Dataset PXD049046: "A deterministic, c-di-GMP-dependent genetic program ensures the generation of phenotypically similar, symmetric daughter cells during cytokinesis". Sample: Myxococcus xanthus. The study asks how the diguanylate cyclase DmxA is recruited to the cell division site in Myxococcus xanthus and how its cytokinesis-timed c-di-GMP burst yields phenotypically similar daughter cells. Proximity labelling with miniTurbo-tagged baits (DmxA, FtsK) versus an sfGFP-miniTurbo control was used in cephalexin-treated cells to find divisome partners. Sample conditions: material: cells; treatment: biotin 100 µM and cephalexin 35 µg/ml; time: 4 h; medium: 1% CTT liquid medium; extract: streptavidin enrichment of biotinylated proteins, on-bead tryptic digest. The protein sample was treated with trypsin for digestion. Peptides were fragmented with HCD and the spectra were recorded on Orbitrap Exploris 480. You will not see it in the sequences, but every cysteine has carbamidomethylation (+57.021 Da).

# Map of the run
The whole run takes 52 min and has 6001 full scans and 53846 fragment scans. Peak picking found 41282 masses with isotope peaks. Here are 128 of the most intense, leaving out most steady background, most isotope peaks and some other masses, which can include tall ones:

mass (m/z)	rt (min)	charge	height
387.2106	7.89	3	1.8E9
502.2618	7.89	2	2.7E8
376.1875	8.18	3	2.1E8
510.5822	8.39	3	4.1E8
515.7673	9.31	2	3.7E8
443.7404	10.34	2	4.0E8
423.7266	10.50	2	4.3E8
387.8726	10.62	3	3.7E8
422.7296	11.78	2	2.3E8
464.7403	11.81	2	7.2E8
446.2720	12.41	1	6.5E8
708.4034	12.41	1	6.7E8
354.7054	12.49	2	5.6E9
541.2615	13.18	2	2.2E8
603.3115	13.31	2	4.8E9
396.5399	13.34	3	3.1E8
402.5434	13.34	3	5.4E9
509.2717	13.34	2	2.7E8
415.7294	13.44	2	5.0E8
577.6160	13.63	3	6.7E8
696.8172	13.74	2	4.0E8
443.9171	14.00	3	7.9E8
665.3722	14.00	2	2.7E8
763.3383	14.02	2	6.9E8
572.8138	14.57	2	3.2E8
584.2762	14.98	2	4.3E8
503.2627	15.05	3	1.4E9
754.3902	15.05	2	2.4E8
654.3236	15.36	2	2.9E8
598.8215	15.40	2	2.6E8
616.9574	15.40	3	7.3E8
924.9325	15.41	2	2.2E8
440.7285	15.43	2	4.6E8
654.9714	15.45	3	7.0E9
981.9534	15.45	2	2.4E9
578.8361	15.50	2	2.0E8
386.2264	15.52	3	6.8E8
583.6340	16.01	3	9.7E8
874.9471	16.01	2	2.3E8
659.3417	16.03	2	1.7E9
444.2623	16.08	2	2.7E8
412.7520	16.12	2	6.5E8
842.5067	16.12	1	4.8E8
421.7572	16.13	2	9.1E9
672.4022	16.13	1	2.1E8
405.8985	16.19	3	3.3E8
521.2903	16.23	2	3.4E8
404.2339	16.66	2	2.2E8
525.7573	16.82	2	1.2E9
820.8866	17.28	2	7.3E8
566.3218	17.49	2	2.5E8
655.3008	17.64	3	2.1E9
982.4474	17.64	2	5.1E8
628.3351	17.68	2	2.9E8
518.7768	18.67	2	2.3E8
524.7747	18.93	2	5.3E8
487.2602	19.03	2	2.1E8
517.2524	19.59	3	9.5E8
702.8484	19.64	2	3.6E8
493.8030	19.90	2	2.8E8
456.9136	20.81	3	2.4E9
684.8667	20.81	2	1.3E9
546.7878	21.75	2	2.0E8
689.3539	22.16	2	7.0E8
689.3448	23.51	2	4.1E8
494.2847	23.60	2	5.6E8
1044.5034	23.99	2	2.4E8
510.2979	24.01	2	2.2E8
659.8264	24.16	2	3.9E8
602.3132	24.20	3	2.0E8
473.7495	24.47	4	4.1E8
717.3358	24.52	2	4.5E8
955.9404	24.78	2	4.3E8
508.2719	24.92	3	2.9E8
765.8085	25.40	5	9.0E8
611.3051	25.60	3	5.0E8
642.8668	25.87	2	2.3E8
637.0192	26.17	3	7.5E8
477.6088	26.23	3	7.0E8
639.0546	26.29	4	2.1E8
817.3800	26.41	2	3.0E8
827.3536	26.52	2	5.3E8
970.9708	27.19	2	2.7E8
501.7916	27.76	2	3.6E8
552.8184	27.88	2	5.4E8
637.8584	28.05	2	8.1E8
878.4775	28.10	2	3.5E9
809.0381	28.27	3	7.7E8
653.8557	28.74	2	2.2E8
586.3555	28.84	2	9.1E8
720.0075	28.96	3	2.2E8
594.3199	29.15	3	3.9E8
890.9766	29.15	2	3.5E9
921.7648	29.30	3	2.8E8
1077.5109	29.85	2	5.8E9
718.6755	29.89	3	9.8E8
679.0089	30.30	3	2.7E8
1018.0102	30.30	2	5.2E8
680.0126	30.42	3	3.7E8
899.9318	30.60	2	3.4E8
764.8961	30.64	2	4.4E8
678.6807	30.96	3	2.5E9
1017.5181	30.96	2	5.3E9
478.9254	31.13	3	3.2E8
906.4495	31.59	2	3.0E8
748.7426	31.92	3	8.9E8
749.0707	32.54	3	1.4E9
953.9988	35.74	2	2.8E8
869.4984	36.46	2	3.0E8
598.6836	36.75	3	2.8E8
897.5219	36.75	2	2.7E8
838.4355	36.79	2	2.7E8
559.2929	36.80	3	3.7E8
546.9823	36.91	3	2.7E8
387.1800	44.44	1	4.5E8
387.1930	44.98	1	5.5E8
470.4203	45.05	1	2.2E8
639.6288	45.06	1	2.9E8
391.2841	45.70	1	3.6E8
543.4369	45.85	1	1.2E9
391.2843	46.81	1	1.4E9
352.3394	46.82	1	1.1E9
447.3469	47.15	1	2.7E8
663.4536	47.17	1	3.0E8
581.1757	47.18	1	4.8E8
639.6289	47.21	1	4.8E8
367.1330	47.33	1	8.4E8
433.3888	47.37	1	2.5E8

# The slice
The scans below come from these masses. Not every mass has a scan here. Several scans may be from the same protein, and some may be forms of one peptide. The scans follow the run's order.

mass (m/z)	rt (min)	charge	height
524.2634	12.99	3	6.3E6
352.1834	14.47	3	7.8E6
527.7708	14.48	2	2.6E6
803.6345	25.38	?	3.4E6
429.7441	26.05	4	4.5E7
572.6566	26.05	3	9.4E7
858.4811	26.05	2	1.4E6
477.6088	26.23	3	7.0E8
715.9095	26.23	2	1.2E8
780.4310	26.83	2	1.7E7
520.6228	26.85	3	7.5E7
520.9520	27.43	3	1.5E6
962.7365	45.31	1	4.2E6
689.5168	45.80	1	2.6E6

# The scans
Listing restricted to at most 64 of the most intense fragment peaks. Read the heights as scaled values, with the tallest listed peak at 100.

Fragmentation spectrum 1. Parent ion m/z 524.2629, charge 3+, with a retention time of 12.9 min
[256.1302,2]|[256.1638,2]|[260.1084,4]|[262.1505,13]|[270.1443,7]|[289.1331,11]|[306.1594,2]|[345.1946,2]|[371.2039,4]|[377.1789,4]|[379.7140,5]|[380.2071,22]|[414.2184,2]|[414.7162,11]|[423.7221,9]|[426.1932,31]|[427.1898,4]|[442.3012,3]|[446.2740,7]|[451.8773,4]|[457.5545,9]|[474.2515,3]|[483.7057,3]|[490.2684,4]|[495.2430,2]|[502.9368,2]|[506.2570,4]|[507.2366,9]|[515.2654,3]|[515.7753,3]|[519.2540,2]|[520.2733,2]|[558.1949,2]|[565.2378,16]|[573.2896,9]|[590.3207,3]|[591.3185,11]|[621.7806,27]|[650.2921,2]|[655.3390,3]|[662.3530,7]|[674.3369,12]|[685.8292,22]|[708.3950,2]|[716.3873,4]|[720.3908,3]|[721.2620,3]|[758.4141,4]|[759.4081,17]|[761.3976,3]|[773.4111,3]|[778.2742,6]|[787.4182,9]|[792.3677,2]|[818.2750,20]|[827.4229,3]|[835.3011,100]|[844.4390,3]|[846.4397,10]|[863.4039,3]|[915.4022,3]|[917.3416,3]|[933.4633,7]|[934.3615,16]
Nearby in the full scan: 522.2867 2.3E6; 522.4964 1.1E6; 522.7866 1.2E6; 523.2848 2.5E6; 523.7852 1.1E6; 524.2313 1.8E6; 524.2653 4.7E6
Candidate peptides:
- SLKLYDCRSGSER [0.90]
From: diguanylate cyclase (MXAN_3705, Q1D632)
Peak identities:
426.1932,y7++
442.3012,b4
457.5545,y11+++
483.7057,y8++
520.2733,int KLYD
565.2378,y9++
621.7806,y10++
685.8292,y11++
720.3908,b6
863.4039,b7-NH3

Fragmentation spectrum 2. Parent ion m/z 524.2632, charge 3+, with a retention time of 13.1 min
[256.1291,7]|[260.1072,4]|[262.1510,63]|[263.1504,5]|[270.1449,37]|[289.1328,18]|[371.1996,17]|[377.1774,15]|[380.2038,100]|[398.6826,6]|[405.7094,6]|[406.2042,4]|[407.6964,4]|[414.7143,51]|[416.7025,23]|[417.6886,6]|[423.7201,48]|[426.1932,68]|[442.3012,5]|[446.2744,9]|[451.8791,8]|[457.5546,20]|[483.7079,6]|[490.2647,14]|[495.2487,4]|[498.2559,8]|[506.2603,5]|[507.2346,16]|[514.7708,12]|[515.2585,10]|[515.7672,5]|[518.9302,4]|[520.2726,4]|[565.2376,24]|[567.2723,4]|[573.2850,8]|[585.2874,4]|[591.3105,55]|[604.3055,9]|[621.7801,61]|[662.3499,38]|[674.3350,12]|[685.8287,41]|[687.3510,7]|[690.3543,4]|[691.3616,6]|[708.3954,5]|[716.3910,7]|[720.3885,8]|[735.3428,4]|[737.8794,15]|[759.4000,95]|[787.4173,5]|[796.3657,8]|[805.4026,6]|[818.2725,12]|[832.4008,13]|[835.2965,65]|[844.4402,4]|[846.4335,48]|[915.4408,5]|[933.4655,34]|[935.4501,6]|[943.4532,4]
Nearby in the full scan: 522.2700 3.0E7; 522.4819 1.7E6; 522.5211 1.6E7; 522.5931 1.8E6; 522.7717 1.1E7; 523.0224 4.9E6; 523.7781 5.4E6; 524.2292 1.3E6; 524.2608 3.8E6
The same precursor as scan 1 and at about the same time. The peaks in common include scan 1's b4, b6, y7++, y8++, y9++, y10++, y11++ and y11+++.
Candidate peptides:
- SLKLYDCRSGSER [0.90]
From: diguanylate cyclase (MXAN_3705, Q1D632)
Peak identities:
426.1932,y7++
442.3012,b4
457.5546,y11+++
483.7079,y8++
495.2487,y12+++
565.2376,y9++
621.7801,y10++
685.8287,y11++
720.3885,b6

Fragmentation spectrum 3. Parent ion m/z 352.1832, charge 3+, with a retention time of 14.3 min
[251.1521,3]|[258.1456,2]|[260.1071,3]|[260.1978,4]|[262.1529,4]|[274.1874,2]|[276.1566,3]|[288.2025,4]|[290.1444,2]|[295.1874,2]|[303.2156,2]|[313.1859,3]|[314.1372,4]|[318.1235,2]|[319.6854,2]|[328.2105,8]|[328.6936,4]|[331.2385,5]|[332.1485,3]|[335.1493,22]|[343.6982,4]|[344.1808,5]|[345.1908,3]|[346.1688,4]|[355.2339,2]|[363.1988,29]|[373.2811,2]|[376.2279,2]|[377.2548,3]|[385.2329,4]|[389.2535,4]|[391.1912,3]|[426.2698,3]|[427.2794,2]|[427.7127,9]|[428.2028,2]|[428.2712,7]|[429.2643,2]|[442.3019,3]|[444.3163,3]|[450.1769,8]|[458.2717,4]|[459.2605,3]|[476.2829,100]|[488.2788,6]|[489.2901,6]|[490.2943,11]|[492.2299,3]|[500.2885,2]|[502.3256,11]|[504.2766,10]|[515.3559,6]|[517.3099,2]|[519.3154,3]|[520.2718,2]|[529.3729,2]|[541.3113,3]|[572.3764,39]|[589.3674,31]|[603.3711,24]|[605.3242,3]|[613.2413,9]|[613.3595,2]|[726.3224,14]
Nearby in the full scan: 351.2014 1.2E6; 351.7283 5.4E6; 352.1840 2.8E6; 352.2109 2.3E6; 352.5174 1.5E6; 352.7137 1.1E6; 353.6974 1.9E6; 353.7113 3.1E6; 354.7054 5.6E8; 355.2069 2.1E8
Candidate peptides:
- SLKLYDCR [0.90]
From: diguanylate cyclase (MXAN_3705, Q1D632)
Peak identities:
318.1235,y2-NH3
335.1493,y2
427.7127,y6++
442.3019,b4
450.1769,y3
613.2413,y4
726.3224,y5

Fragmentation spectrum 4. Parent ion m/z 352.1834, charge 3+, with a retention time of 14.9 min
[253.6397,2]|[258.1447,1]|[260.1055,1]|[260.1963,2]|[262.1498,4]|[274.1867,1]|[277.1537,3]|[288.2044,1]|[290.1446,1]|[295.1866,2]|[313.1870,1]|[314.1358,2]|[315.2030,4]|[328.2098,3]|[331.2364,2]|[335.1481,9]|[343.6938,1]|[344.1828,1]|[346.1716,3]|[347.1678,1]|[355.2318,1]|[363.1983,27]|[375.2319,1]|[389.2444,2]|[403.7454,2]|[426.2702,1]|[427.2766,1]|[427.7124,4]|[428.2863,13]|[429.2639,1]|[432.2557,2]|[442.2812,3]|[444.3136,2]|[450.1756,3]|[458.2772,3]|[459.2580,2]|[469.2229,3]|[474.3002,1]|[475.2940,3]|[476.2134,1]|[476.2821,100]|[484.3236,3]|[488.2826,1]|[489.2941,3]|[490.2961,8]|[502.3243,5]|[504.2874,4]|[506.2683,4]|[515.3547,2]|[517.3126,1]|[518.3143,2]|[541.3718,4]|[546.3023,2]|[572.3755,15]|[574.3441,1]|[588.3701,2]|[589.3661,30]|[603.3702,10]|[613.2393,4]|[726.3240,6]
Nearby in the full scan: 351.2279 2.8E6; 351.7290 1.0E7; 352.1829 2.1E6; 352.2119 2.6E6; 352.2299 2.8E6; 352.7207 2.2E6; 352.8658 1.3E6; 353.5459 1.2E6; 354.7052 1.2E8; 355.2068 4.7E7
Same precursor as scan 3. Recurring here: that scan's y2, y3, y4, y5 and y6++.
Candidate peptides:
- SLKLYDCR [0.90]
From: diguanylate cyclase (MXAN_3705, Q1D632)
Peak identities:
335.1481,y2
427.7124,y6++
450.1756,y3
613.2393,y4
726.3240,y5

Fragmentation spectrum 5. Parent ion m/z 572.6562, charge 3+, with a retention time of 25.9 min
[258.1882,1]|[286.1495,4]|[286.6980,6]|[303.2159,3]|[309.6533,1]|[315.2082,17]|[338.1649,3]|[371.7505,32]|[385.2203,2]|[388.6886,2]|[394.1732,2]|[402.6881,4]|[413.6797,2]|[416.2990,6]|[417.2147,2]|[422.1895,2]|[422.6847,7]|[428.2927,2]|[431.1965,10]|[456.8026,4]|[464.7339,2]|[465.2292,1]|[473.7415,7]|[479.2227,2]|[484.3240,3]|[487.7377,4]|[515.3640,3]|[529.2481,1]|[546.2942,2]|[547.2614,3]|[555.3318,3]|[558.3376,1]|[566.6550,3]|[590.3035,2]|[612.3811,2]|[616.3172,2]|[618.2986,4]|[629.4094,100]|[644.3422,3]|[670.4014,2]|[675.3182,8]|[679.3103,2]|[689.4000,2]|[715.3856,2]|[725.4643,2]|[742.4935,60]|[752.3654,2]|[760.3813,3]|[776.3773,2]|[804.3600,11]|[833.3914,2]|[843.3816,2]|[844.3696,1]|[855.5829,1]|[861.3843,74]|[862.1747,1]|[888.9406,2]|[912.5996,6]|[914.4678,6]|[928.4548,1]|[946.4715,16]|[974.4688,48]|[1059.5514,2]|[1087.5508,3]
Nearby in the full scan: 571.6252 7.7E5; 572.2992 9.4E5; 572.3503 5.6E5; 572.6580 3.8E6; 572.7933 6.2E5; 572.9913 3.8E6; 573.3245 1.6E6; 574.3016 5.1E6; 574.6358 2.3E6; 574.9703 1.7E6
Candidate peptides:
- ERFNAGEGIIGGVLKR [0.99]
From: diguanylate cyclase (MXAN_3705, Q1D632)
Peak identities:
258.1882,y4++
286.1495,b2
286.6980,y5++
303.2159,y2
309.6533,b5++
315.2082,y6++
338.1649,b6++
371.7505,y7++
394.1732,b7-NH3++
402.6881,b7++
416.2990,y3
422.1895,b8-H2O++
422.6847,b8-NH3++
428.2927,y8++
431.1965,b8++
456.8026,y9++
479.2227,b9-NH3++
487.7377,b9++
515.3640,y4
529.2481,b4-H2O
547.2614,b4
566.6550,parent-H2O+++
590.3035,a5
612.3811,y6-NH3
618.2986,b5
629.4094,y6
675.3182,b6
725.4643,y7-NH3
742.4935,y7
804.3600,b7
833.3914,a8
843.3816,b8-H2O
855.5829,y8
861.3843,b8
912.5996,y9
946.4715,a9
974.4688,b9
1059.5514,a10
1087.5508,b10

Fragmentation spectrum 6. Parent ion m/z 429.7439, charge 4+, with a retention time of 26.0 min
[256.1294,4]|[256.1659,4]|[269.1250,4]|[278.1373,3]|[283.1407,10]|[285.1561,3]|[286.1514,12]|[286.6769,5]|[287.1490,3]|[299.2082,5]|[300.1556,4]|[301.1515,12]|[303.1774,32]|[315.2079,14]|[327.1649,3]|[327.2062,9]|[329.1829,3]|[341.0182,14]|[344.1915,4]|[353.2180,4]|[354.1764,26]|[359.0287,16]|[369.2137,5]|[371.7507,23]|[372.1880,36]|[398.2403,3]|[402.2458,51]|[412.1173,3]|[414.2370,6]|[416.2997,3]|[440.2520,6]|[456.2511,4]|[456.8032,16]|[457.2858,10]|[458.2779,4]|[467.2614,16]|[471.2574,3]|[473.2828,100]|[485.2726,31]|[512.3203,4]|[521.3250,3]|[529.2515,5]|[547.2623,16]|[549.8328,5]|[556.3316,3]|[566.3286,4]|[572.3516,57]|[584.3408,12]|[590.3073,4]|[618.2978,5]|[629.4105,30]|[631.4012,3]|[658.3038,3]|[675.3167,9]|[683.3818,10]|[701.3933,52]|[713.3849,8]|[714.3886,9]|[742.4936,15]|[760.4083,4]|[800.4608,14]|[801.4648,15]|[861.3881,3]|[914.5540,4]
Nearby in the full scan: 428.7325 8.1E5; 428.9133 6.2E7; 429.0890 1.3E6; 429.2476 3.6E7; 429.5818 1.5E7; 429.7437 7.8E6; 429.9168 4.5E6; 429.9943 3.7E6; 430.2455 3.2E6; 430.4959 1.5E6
Same neutral mass as scan 5, at another charge and at about the same time. Shared peaks include that scan's b6, b8, y3, y6, y6++, y7, y7++ and y9++.
Candidate peptides:
- ERFNAGEGIIGGVLKR [0.99]
From: diguanylate cyclase (MXAN_3705, Q1D632)
Peak identities:
269.1250,b2-NH3
286.1514,b2
300.1556,int EGI
315.2079,y6++
371.7507,y7++
416.2997,y3
456.8032,y9++
512.3203,y10-H2O++
521.3250,y10++
529.2515,b4-H2O
547.2623,b4
549.8328,y11++
590.3073,a5
618.2978,b5
629.4105,y6
675.3167,b6
742.4936,y7
861.3881,b8
Probably mixed in: SAAAALVEVAVQR [z=3] - b4 301.1515, y2 303.1774, b5 372.1880, y3 402.2458, y4 473.2828, b6 485.2726, y5 572.3516, b7 584.3408, y6 701.3933, b8 713.3849, y7 800.4608

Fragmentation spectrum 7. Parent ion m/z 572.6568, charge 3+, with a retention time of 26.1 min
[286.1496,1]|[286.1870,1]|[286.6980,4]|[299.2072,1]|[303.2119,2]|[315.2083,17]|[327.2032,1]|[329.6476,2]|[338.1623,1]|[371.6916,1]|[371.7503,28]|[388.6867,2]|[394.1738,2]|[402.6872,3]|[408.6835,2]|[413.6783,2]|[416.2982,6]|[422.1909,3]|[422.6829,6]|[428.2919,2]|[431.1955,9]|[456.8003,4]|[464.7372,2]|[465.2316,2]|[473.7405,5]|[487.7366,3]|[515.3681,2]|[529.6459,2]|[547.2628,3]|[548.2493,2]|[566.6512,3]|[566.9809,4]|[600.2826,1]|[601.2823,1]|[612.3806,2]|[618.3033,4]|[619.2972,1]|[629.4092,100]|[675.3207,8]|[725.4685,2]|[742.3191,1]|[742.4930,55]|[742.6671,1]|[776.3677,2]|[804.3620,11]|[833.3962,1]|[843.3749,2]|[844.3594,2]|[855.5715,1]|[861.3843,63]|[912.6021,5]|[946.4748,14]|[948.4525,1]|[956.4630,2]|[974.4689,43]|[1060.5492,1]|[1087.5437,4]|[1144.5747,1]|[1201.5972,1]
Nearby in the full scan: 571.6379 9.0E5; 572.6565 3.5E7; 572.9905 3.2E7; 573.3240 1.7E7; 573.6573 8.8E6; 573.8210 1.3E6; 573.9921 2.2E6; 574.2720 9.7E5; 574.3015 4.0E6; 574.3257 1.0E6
The same precursor as scan 5 and at about the same time. The peaks in common include scan 5's y6, y6++, y7, y7++, y8, y8++, y9 and y9++.
Candidate peptides:
- ERFNAGEGIIGGVLKR [0.99]
From: diguanylate cyclase (MXAN_3705, Q1D632)
Peak identities:
286.1496,b2
286.1870,y2-NH3
286.6980,y5++
303.2119,y2
315.2083,y6++
327.2032,int IGGV
329.6476,b6-NH3++
338.1623,b6++
371.7503,y7++
394.1738,b7-NH3++
402.6872,b7++
416.2982,y3
422.1909,b8-H2O++
422.6829,b8-NH3++
428.2919,y8++
431.1955,b8++
456.8003,y9++
487.7366,b9++
515.3681,y4
529.6459,y15+++
547.2628,b4
566.6512,parent-H2O+++
566.9809,parent-NH3+++
600.2826,b5-H2O
612.3806,y6-NH3
618.3033,b5
629.4092,y6
675.3207,b6
725.4685,y7-NH3
742.4930,y7
776.3677,a7
804.3620,b7
843.3749,b8-H2O
844.3594,b8-NH3
855.5715,y8
861.3843,b8
912.6021,y9
946.4748,a9
956.4630,b9-H2O
974.4689,b9
1087.5437,b10
1144.5747,b11
1201.5972,b12

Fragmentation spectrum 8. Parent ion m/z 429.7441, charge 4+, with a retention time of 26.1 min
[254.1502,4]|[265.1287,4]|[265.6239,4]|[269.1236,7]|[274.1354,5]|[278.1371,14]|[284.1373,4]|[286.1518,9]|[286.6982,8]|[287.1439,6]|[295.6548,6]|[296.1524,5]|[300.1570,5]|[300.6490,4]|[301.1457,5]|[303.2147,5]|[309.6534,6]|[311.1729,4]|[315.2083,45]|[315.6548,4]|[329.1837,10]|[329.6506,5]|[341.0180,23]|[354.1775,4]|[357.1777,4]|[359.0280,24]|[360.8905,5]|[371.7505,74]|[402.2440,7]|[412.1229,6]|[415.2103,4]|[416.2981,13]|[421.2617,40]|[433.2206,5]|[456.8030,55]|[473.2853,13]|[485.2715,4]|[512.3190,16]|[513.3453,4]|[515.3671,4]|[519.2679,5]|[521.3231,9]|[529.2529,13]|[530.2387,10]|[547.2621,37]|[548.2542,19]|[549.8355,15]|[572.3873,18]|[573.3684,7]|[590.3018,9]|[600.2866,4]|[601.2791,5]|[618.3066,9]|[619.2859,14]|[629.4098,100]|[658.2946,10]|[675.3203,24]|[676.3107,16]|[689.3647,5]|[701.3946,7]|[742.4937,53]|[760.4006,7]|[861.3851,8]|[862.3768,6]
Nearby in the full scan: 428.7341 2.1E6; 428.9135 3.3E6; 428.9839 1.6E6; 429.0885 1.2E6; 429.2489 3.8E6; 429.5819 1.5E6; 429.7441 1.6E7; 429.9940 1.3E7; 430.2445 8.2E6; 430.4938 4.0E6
Same neutral mass as scan 5, at another charge and at about the same time. Shared peaks include that scan's y3, y4, y5++, y6, y6++, y7, y7++ and y9++.
Candidate peptides:
- ERFNAGEGIIGGVLKR [0.99]
From: diguanylate cyclase (MXAN_3705, Q1D632)
Peak identities:
265.1287,b4-H2O++
265.6239,b4-NH3++
269.1236,b2-NH3
274.1354,b4++
286.1518,b2
286.6982,y5++
300.1570,int EGI
300.6490,b5-H2O++
303.2147,y2
309.6534,b5++
315.2083,y6++
329.6506,b6-NH3++
357.1777,int GEGI
371.7505,y7++
415.2103,b3-H2O
416.2981,y3
433.2206,b3
456.8030,y9++
512.3190,y10-H2O++
515.3671,y4
519.2679,a4
521.3231,y10++
529.2529,b4-H2O
530.2387,b4-NH3
547.2621,b4
549.8355,y11++
572.3873,y5
600.2866,b5-H2O
601.2791,b5-NH3
629.4098,y6
658.2946,b6-NH3
675.3203,b6
742.4937,y7
861.3851,b8
Probably mixed in: SAAAALVEVAVQR [z=3] - y3 402.2440, y4 473.2853, b6 485.2715, y6 701.3946

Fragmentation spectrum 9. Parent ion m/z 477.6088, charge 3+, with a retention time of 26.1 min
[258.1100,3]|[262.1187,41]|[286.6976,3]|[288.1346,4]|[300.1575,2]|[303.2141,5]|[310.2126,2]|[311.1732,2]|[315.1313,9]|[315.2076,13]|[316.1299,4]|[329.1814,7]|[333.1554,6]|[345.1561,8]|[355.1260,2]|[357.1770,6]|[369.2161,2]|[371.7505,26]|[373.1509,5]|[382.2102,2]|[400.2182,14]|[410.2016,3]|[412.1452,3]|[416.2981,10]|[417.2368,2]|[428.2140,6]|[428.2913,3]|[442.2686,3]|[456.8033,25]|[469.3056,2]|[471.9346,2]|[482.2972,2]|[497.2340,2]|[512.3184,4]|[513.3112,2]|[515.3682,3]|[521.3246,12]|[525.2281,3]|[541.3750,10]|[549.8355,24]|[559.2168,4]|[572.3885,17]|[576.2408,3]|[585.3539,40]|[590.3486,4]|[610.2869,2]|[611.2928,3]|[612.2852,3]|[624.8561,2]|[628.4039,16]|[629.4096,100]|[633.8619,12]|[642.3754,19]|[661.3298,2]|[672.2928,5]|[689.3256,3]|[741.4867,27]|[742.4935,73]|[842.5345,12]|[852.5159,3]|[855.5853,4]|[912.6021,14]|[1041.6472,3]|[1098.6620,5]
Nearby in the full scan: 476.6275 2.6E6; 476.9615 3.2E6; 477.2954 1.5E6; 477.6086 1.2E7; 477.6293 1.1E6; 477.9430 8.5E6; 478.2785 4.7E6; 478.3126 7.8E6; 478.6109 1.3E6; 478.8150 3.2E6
Compared with scan 6, the neutral mass is about 285.14 Da lighter. Shared peaks include scan 6's y3, y6, y6++, y7, y7++, y9++, y10++ and y11++. Shifted by that mass: scan 6's b4 to 262.1187 (b2 here), b5 to 333.1554 (b3 here), b8 to 576.2408 (b6 here).
Candidate peptides:
- FNAGEGIIGGVLKR [0.99]
From: diguanylate cyclase (MXAN_3705, Q1D632)
Peak identities:
258.1100,int AGE
262.1187,b2
286.6976,y5++
300.1575,int EGI
303.2141,y2
315.1313,int AGEG
315.2076,y6++
316.1299,b3-NH3
333.1554,b3
357.1770,int GEGI
371.7505,y7++
373.1509,b4-NH3
416.2981,y3
428.2913,y8++
456.8033,y9++
471.9346,parent-NH3+++
512.3184,y10-H2O++
515.3682,y4
521.3246,y10++
549.8355,y11++
559.2168,b6-NH3
572.3885,y5
576.2408,b6
585.3539,y12++
629.4096,y6
633.8619,y13-NH3++
642.3754,y13++
661.3298,a7
672.2928,b7-NH3
689.3256,b7
742.4935,y7
855.5853,y8
912.6021,y9
1041.6472,y10
1098.6620,y11

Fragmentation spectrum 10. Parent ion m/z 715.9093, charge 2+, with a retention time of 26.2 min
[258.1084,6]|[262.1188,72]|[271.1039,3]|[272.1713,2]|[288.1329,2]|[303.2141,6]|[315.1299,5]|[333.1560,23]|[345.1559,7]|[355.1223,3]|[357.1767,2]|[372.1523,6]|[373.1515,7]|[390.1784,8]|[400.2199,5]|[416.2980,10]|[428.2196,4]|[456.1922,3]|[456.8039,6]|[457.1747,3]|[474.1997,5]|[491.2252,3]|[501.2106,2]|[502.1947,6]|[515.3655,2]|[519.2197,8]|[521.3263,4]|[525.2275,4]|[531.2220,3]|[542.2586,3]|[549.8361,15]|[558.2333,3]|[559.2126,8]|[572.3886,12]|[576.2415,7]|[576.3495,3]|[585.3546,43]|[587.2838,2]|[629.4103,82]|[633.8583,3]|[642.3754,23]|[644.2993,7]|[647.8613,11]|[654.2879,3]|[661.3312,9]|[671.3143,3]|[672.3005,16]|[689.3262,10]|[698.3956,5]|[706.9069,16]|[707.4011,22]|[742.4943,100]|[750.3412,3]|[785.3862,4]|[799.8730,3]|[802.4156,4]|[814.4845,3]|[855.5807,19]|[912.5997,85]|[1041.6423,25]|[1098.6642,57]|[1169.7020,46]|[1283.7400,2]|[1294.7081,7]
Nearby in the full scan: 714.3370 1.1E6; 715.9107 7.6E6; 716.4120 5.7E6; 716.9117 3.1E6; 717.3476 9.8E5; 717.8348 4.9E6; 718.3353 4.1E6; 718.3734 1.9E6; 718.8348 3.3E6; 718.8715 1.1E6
The same neutral mass as scan 9, in a different charge state and at about the same time. Shared peaks include that scan's y9, y9++, y10, y10++, y11, y11++, y12++ and y13++.
Candidate peptides:
- FNAGEGIIGGVLKR [0.99]
From: diguanylate cyclase (MXAN_3705, Q1D632)
Peak identities:
258.1084,int AGE
262.1188,b2
303.2141,y2
315.1299,int AGEG
333.1560,b3
357.1767,int GEGI
372.1523,int NAGE
373.1515,b4-NH3
390.1784,b4
416.2980,y3
456.8039,y9++
491.2252,a5
501.2106,b5-H2O
502.1947,b5-NH3
515.3655,y4
519.2197,b5
521.3263,y10++
549.8361,y11++
558.2333,b6-H2O
559.2126,b6-NH3
572.3886,y5
576.2415,b6
576.3495,y12-H2O++
585.3546,y12++
629.4103,y6
633.8583,y13-NH3++
642.3754,y13++
661.3312,a7
671.3143,b7-H2O
672.3005,b7-NH3
689.3262,b7
706.9069,parent-H2O++
707.4011,parent-NH3++
742.4943,y7
785.3862,b8-NH3
802.4156,b8
855.5807,y8
912.5997,y9
1041.6423,y10
1098.6642,y11
1169.7020,y12
1283.7400,y13

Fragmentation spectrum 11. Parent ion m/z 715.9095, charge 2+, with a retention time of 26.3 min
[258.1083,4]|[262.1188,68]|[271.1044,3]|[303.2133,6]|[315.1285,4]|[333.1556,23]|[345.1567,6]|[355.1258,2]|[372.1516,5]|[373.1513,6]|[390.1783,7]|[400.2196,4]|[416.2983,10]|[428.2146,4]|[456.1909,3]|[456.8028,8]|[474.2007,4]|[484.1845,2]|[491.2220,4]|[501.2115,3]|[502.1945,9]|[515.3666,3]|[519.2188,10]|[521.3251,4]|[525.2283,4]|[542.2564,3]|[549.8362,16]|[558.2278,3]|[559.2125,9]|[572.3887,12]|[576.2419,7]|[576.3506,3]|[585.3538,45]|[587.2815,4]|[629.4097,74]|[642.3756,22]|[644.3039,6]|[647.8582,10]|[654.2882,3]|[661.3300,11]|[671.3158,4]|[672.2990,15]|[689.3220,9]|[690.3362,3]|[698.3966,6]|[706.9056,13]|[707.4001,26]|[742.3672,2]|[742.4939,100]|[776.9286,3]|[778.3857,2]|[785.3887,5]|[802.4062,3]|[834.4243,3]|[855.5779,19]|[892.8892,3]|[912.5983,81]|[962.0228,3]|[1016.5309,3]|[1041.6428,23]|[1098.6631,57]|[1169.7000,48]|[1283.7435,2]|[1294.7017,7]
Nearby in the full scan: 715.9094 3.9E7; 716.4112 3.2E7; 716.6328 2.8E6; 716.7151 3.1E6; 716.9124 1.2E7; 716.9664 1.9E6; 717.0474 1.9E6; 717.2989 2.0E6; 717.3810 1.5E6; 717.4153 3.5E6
Same neutral mass as scan 9, at another charge and at about the same time. The peaks in common include scan 9's y9, y9++, y10, y10++, y11, y11++, y12++ and y13++.
Candidate peptides:
- FNAGEGIIGGVLKR [0.99]
From: diguanylate cyclase (MXAN_3705, Q1D632)
Peak identities:
258.1083,int AGE
262.1188,b2
303.2133,y2
315.1285,int AGEG
333.1556,b3
372.1516,int NAGE
373.1513,b4-NH3
390.1783,b4
416.2983,y3
456.8028,y9++
491.2220,a5
501.2115,b5-H2O
502.1945,b5-NH3
515.3666,y4
519.2188,b5
521.3251,y10++
549.8362,y11++
558.2278,b6-H2O
559.2125,b6-NH3
572.3887,y5
576.2419,b6
576.3506,y12-H2O++
585.3538,y12++
629.4097,y6
642.3756,y13++
661.3300,a7
671.3158,b7-H2O
672.2990,b7-NH3
689.3220,b7
706.9056,parent-H2O++
707.4001,parent-NH3++
742.4939,y7
785.3887,b8-NH3
802.4062,b8
855.5779,y8
912.5983,y9
1041.6428,y10
1098.6631,y11
1169.7000,y12
1283.7435,y13

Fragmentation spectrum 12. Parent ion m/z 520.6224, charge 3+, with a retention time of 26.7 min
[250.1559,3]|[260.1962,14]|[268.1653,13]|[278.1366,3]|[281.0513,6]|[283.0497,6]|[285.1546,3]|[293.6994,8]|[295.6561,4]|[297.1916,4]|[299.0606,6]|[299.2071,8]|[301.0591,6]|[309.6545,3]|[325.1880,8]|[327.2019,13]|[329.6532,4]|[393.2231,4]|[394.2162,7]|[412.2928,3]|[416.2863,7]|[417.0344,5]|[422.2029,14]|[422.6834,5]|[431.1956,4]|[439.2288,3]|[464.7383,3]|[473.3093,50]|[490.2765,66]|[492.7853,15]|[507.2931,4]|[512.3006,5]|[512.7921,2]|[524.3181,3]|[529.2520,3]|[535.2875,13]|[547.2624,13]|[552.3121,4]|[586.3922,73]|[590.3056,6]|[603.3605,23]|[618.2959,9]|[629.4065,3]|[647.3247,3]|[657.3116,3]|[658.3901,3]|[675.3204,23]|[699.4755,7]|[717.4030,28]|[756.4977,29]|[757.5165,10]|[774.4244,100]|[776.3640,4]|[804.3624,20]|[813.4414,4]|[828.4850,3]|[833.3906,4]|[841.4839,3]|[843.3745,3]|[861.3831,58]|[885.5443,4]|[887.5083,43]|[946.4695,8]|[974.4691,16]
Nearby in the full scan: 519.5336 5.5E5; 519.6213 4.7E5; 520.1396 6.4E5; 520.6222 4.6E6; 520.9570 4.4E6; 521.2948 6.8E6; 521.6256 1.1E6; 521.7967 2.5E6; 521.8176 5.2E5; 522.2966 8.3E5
Relative to scan 6, the neutral mass is about 156.10 Da lighter. Recurring here: that scan's b4, b5, b6 and b8. Moved by the same mass, divided by the ion's charge: scan 6's y3 to 260.1962 (y2 here), y6 to 473.3093 (y5 here), y7 to 586.3922 (y6 here), y7++ to 293.6994 (y6++ here).
Candidate peptides:
- ERFNAGEGIIGGVLK [0.99]
From: diguanylate cyclase (MXAN_3705, Q1D632)
Peak identities:
260.1962,y2
293.6994,y6++
309.6545,b5++
327.2019,int IGGV
329.6532,b6-NH3++
416.2863,y4
422.6834,b8-NH3++
431.1956,b8++
473.3093,y5
529.2520,b4-H2O
547.2624,b4
586.3922,y6
590.3056,a5
618.2959,b5
647.3247,a6
657.3116,b6-H2O
675.3204,b6
699.4755,y7
756.4977,y8
776.3640,a7
804.3624,b7
833.3906,a8
843.3745,b8-H2O
861.3831,b8
885.5443,y9
946.4695,a9
974.4691,b9
Probably mixed in: GPLGNLPAFR [z=2] - b3 268.1653, b4 325.1880, y3 393.2231, b5 439.2288, y4 490.2765, b6 552.3121, y5 603.3605, y6 717.4030, y7 774.4244, y8 887.5083

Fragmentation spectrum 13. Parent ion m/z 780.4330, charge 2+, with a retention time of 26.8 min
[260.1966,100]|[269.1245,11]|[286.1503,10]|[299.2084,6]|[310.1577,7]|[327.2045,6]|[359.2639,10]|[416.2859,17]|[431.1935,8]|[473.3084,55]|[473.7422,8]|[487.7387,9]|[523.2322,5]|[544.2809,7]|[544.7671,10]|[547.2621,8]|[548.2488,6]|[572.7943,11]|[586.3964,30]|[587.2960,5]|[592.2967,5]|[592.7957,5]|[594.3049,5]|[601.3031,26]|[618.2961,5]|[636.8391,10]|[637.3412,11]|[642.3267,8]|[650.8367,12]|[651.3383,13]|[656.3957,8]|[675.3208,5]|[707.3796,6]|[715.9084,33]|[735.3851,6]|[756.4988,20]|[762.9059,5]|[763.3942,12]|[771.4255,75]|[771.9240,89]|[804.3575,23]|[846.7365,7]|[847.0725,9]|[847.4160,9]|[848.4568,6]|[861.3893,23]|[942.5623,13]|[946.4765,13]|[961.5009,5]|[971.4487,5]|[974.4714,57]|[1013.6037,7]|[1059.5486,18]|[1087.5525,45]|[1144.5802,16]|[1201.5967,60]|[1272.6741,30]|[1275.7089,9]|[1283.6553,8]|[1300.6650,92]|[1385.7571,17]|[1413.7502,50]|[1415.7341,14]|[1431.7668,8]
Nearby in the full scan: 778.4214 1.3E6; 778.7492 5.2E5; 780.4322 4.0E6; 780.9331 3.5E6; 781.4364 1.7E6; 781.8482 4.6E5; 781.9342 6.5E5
The same neutral mass as scan 12, in a different charge state and at about the same time. The peaks in common include scan 12's b8, b8++, b9, y2, y4, y5, y6 and y8.
Candidate peptides:
- ERFNAGEGIIGGVLK [0.99]
From: diguanylate cyclase (MXAN_3705, Q1D632)
Peak identities:
260.1966,y2
269.1245,b2-NH3
286.1503,b2
327.2045,int IGGV
359.2639,y3
416.2859,y4
431.1935,b8++
473.3084,y5
487.7387,b9++
544.2809,b10++
547.2621,b4
572.7943,b11++
586.3964,y6
592.2967,b12-H2O++
592.7957,b12-NH3++
601.3031,b12++
618.2961,b5
642.3267,b13-NH3++
650.8367,b13++
651.3383,b13++ M+1
675.3208,b6
707.3796,b14++
715.9084,y14++
756.4988,y8
771.4255,parent-H2O++
771.9240,parent-NH3++
804.3575,b7
861.3893,b8
942.5623,y10
946.4765,a9
974.4714,b9
1013.6037,y11
1087.5525,b10
1144.5802,b11
1201.5967,b12
1272.6741,a13
1300.6650,b13
1385.7571,a14
1413.7502,b14

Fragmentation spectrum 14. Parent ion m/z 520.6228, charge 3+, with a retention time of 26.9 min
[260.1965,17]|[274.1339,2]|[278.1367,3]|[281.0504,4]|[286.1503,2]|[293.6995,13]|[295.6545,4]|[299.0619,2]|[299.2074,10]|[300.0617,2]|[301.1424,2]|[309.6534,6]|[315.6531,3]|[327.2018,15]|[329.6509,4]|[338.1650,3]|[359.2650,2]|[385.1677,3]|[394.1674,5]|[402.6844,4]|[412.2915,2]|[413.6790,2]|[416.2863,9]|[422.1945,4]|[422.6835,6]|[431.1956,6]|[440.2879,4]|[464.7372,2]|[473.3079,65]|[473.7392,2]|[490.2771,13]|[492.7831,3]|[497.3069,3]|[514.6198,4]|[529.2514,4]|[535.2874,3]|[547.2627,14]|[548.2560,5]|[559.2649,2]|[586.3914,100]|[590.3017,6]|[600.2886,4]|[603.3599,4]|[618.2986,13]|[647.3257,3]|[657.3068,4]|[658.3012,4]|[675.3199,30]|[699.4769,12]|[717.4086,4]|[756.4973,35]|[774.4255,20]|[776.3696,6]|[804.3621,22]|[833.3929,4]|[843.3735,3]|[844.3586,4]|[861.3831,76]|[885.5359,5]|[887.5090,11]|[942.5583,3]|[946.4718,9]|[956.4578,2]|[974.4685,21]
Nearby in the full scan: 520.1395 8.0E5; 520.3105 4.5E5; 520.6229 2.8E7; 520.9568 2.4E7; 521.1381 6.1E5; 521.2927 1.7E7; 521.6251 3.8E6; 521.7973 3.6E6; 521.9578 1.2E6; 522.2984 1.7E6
The same precursor as scan 12 and at about the same time. The peaks in common include scan 12's y2, y4, y5, y6, y6++, y7, y8 and y9.
Candidate peptides:
- ERFNAGEGIIGGVLK [0.99]
From: diguanylate cyclase (MXAN_3705, Q1D632)
Peak identities:
260.1965,y2
274.1339,b4++
286.1503,b2
293.6995,y6++
301.1424,b5-NH3++
309.6534,b5++
327.2018,int IGGV
329.6509,b6-NH3++
338.1650,b6++
359.2650,y3
394.1674,b7-NH3++
402.6844,b7++
416.2863,y4
422.1945,b8-H2O++
422.6835,b8-NH3++
431.1956,b8++
473.3079,y5
514.6198,parent-H2O+++
529.2514,b4-H2O
547.2627,b4
586.3914,y6
590.3017,a5
600.2886,b5-H2O
618.2986,b5
647.3257,a6
657.3068,b6-H2O
675.3199,b6
699.4769,y7
756.4973,y8
776.3696,a7
804.3621,b7
833.3929,a8
843.3735,b8-H2O
844.3586,b8-NH3
861.3831,b8
885.5359,y9
942.5583,y10
946.4718,a9
956.4578,b9-H2O
974.4685,b9
Probably mixed in: GPLGNLPAFR [z=2] - y4 490.2771, y5 603.3599, y6 717.4086, y7 774.4255, y8 887.5090

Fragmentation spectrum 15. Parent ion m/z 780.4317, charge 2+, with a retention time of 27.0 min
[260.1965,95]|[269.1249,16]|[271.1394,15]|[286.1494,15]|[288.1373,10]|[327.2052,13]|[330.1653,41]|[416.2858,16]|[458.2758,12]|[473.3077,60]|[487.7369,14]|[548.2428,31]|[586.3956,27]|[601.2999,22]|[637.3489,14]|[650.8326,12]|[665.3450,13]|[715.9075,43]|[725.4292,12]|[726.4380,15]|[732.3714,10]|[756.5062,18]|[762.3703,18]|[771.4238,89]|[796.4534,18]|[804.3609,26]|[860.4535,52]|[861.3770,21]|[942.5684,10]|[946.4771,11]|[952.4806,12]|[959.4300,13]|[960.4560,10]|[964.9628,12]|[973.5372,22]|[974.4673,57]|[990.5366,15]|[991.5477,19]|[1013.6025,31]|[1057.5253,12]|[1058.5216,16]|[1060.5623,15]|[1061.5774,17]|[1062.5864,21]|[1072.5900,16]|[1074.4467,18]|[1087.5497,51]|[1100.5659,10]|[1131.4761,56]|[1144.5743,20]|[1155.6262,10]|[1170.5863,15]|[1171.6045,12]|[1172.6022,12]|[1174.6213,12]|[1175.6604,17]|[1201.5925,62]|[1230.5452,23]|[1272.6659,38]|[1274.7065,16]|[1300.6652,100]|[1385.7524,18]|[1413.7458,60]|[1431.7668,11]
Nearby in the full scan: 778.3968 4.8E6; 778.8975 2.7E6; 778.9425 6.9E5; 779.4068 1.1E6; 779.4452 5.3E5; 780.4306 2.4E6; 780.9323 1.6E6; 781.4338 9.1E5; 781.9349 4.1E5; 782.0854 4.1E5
The same neutral mass as scan 14, in a different charge state and at about the same time. Recurring here: scan 14's b7, b8, b9, y2, y4, y5, y6 and y10.
Candidate peptides:
- ERFNAGEGIIGGVLK [0.99]
From: diguanylate cyclase (MXAN_3705, Q1D632)
Peak identities:
260.1965,y2
269.1249,b2-NH3
286.1494,b2
416.2858,y4
473.3077,y5
487.7369,b9++
586.3956,y6
601.2999,b12++
650.8326,b13++
715.9075,y14++
771.4238,parent-H2O++
804.3609,b7
861.3770,b8
942.5684,y10
946.4771,a9
974.4673,b9
1013.6025,y11
1087.5497,b10
1144.5743,b11
1201.5925,b12
1272.6659,a13
1274.7065,y13
1300.6652,b13
1385.7524,a14
1413.7458,b14

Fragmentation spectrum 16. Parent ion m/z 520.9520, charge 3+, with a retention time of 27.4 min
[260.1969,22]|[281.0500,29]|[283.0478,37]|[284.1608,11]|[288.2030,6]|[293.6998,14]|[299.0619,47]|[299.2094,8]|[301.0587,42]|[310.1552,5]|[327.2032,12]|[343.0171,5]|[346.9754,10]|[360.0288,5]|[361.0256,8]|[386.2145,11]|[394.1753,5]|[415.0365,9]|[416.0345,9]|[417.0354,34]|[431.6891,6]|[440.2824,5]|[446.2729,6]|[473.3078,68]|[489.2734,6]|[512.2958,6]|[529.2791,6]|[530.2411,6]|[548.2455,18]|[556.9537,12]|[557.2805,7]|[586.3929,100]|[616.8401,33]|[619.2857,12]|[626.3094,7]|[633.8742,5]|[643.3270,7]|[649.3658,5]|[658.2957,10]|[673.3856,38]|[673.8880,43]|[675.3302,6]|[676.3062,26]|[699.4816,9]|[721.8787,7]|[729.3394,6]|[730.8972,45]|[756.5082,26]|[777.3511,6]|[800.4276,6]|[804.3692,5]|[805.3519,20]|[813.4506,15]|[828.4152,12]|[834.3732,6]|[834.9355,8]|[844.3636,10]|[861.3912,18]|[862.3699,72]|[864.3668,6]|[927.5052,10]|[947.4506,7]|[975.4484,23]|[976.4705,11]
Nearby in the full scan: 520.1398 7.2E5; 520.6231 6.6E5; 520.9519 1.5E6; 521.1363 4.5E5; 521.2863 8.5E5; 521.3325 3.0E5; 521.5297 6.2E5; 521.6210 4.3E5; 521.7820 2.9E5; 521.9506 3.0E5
Compared with scan 13, the neutral mass is about 0.98 Da heavier. The peaks in common include that scan's y2, y5, y6 and y8. Moved by the same mass: that scan's b4 to 548.2455, b5 to 619.2857, b6 to 676.3062, b7 to 805.3519, b8 to 862.3699.
Candidate peptides:
- ERFN[+0.9840]AGEGIIGGVLK [0.95]
From: diguanylate cyclase (MXAN_3705, Q1D632)
Peak identities:
260.1969,y2
293.6998,y6++
327.2032,int IGGV
394.1753,b7-H2O++
431.6891,b8++
473.3078,y5
530.2411,b4-H2O
548.2455,b4
586.3929,y6
619.2857,b5
658.2957,b6-H2O
676.3062,b6
699.4816,y7
756.5082,y8
777.3511,a7
805.3519,b7
834.3732,a8
844.3636,b8-H2O
862.3699,b8
975.4484,b9

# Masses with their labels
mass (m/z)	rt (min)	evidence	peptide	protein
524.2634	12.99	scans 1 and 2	SLKLYDCRSGSER	diguanylate cyclase (Q1D632)
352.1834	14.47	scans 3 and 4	SLKLYDCR	diguanylate cyclase (Q1D632)
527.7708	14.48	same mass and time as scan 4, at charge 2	SLKLYDCR	diguanylate cyclase (Q1D632)
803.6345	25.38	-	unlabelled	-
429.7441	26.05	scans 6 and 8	ERFNAGEGIIGGVLKR	diguanylate cyclase (Q1D632)
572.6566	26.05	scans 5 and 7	ERFNAGEGIIGGVLKR	diguanylate cyclase (Q1D632)
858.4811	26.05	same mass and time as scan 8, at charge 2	ERFNAGEGIIGGVLKR	diguanylate cyclase (Q1D632)
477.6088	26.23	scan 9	FNAGEGIIGGVLKR	diguanylate cyclase (Q1D632)
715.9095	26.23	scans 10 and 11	FNAGEGIIGGVLKR	diguanylate cyclase (Q1D632)
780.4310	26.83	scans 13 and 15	ERFNAGEGIIGGVLK	diguanylate cyclase (Q1D632)
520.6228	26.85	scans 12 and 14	ERFNAGEGIIGGVLK	diguanylate cyclase (Q1D632)
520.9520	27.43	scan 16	ERFN[+0.9840]AGEGIIGGVLK	diguanylate cyclase (Q1D632)
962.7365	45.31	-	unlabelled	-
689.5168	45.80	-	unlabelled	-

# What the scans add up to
- Scans 1, 2, 3, 4, 5, 6, 7, 8, 9, 10, 11, 12, 13, 14, 15 and 16: 5 peptides of diguanylate cyclase (MXAN_3705, Q1D632). These scans cover residues 243-255 and 259-274 of its 710 residues.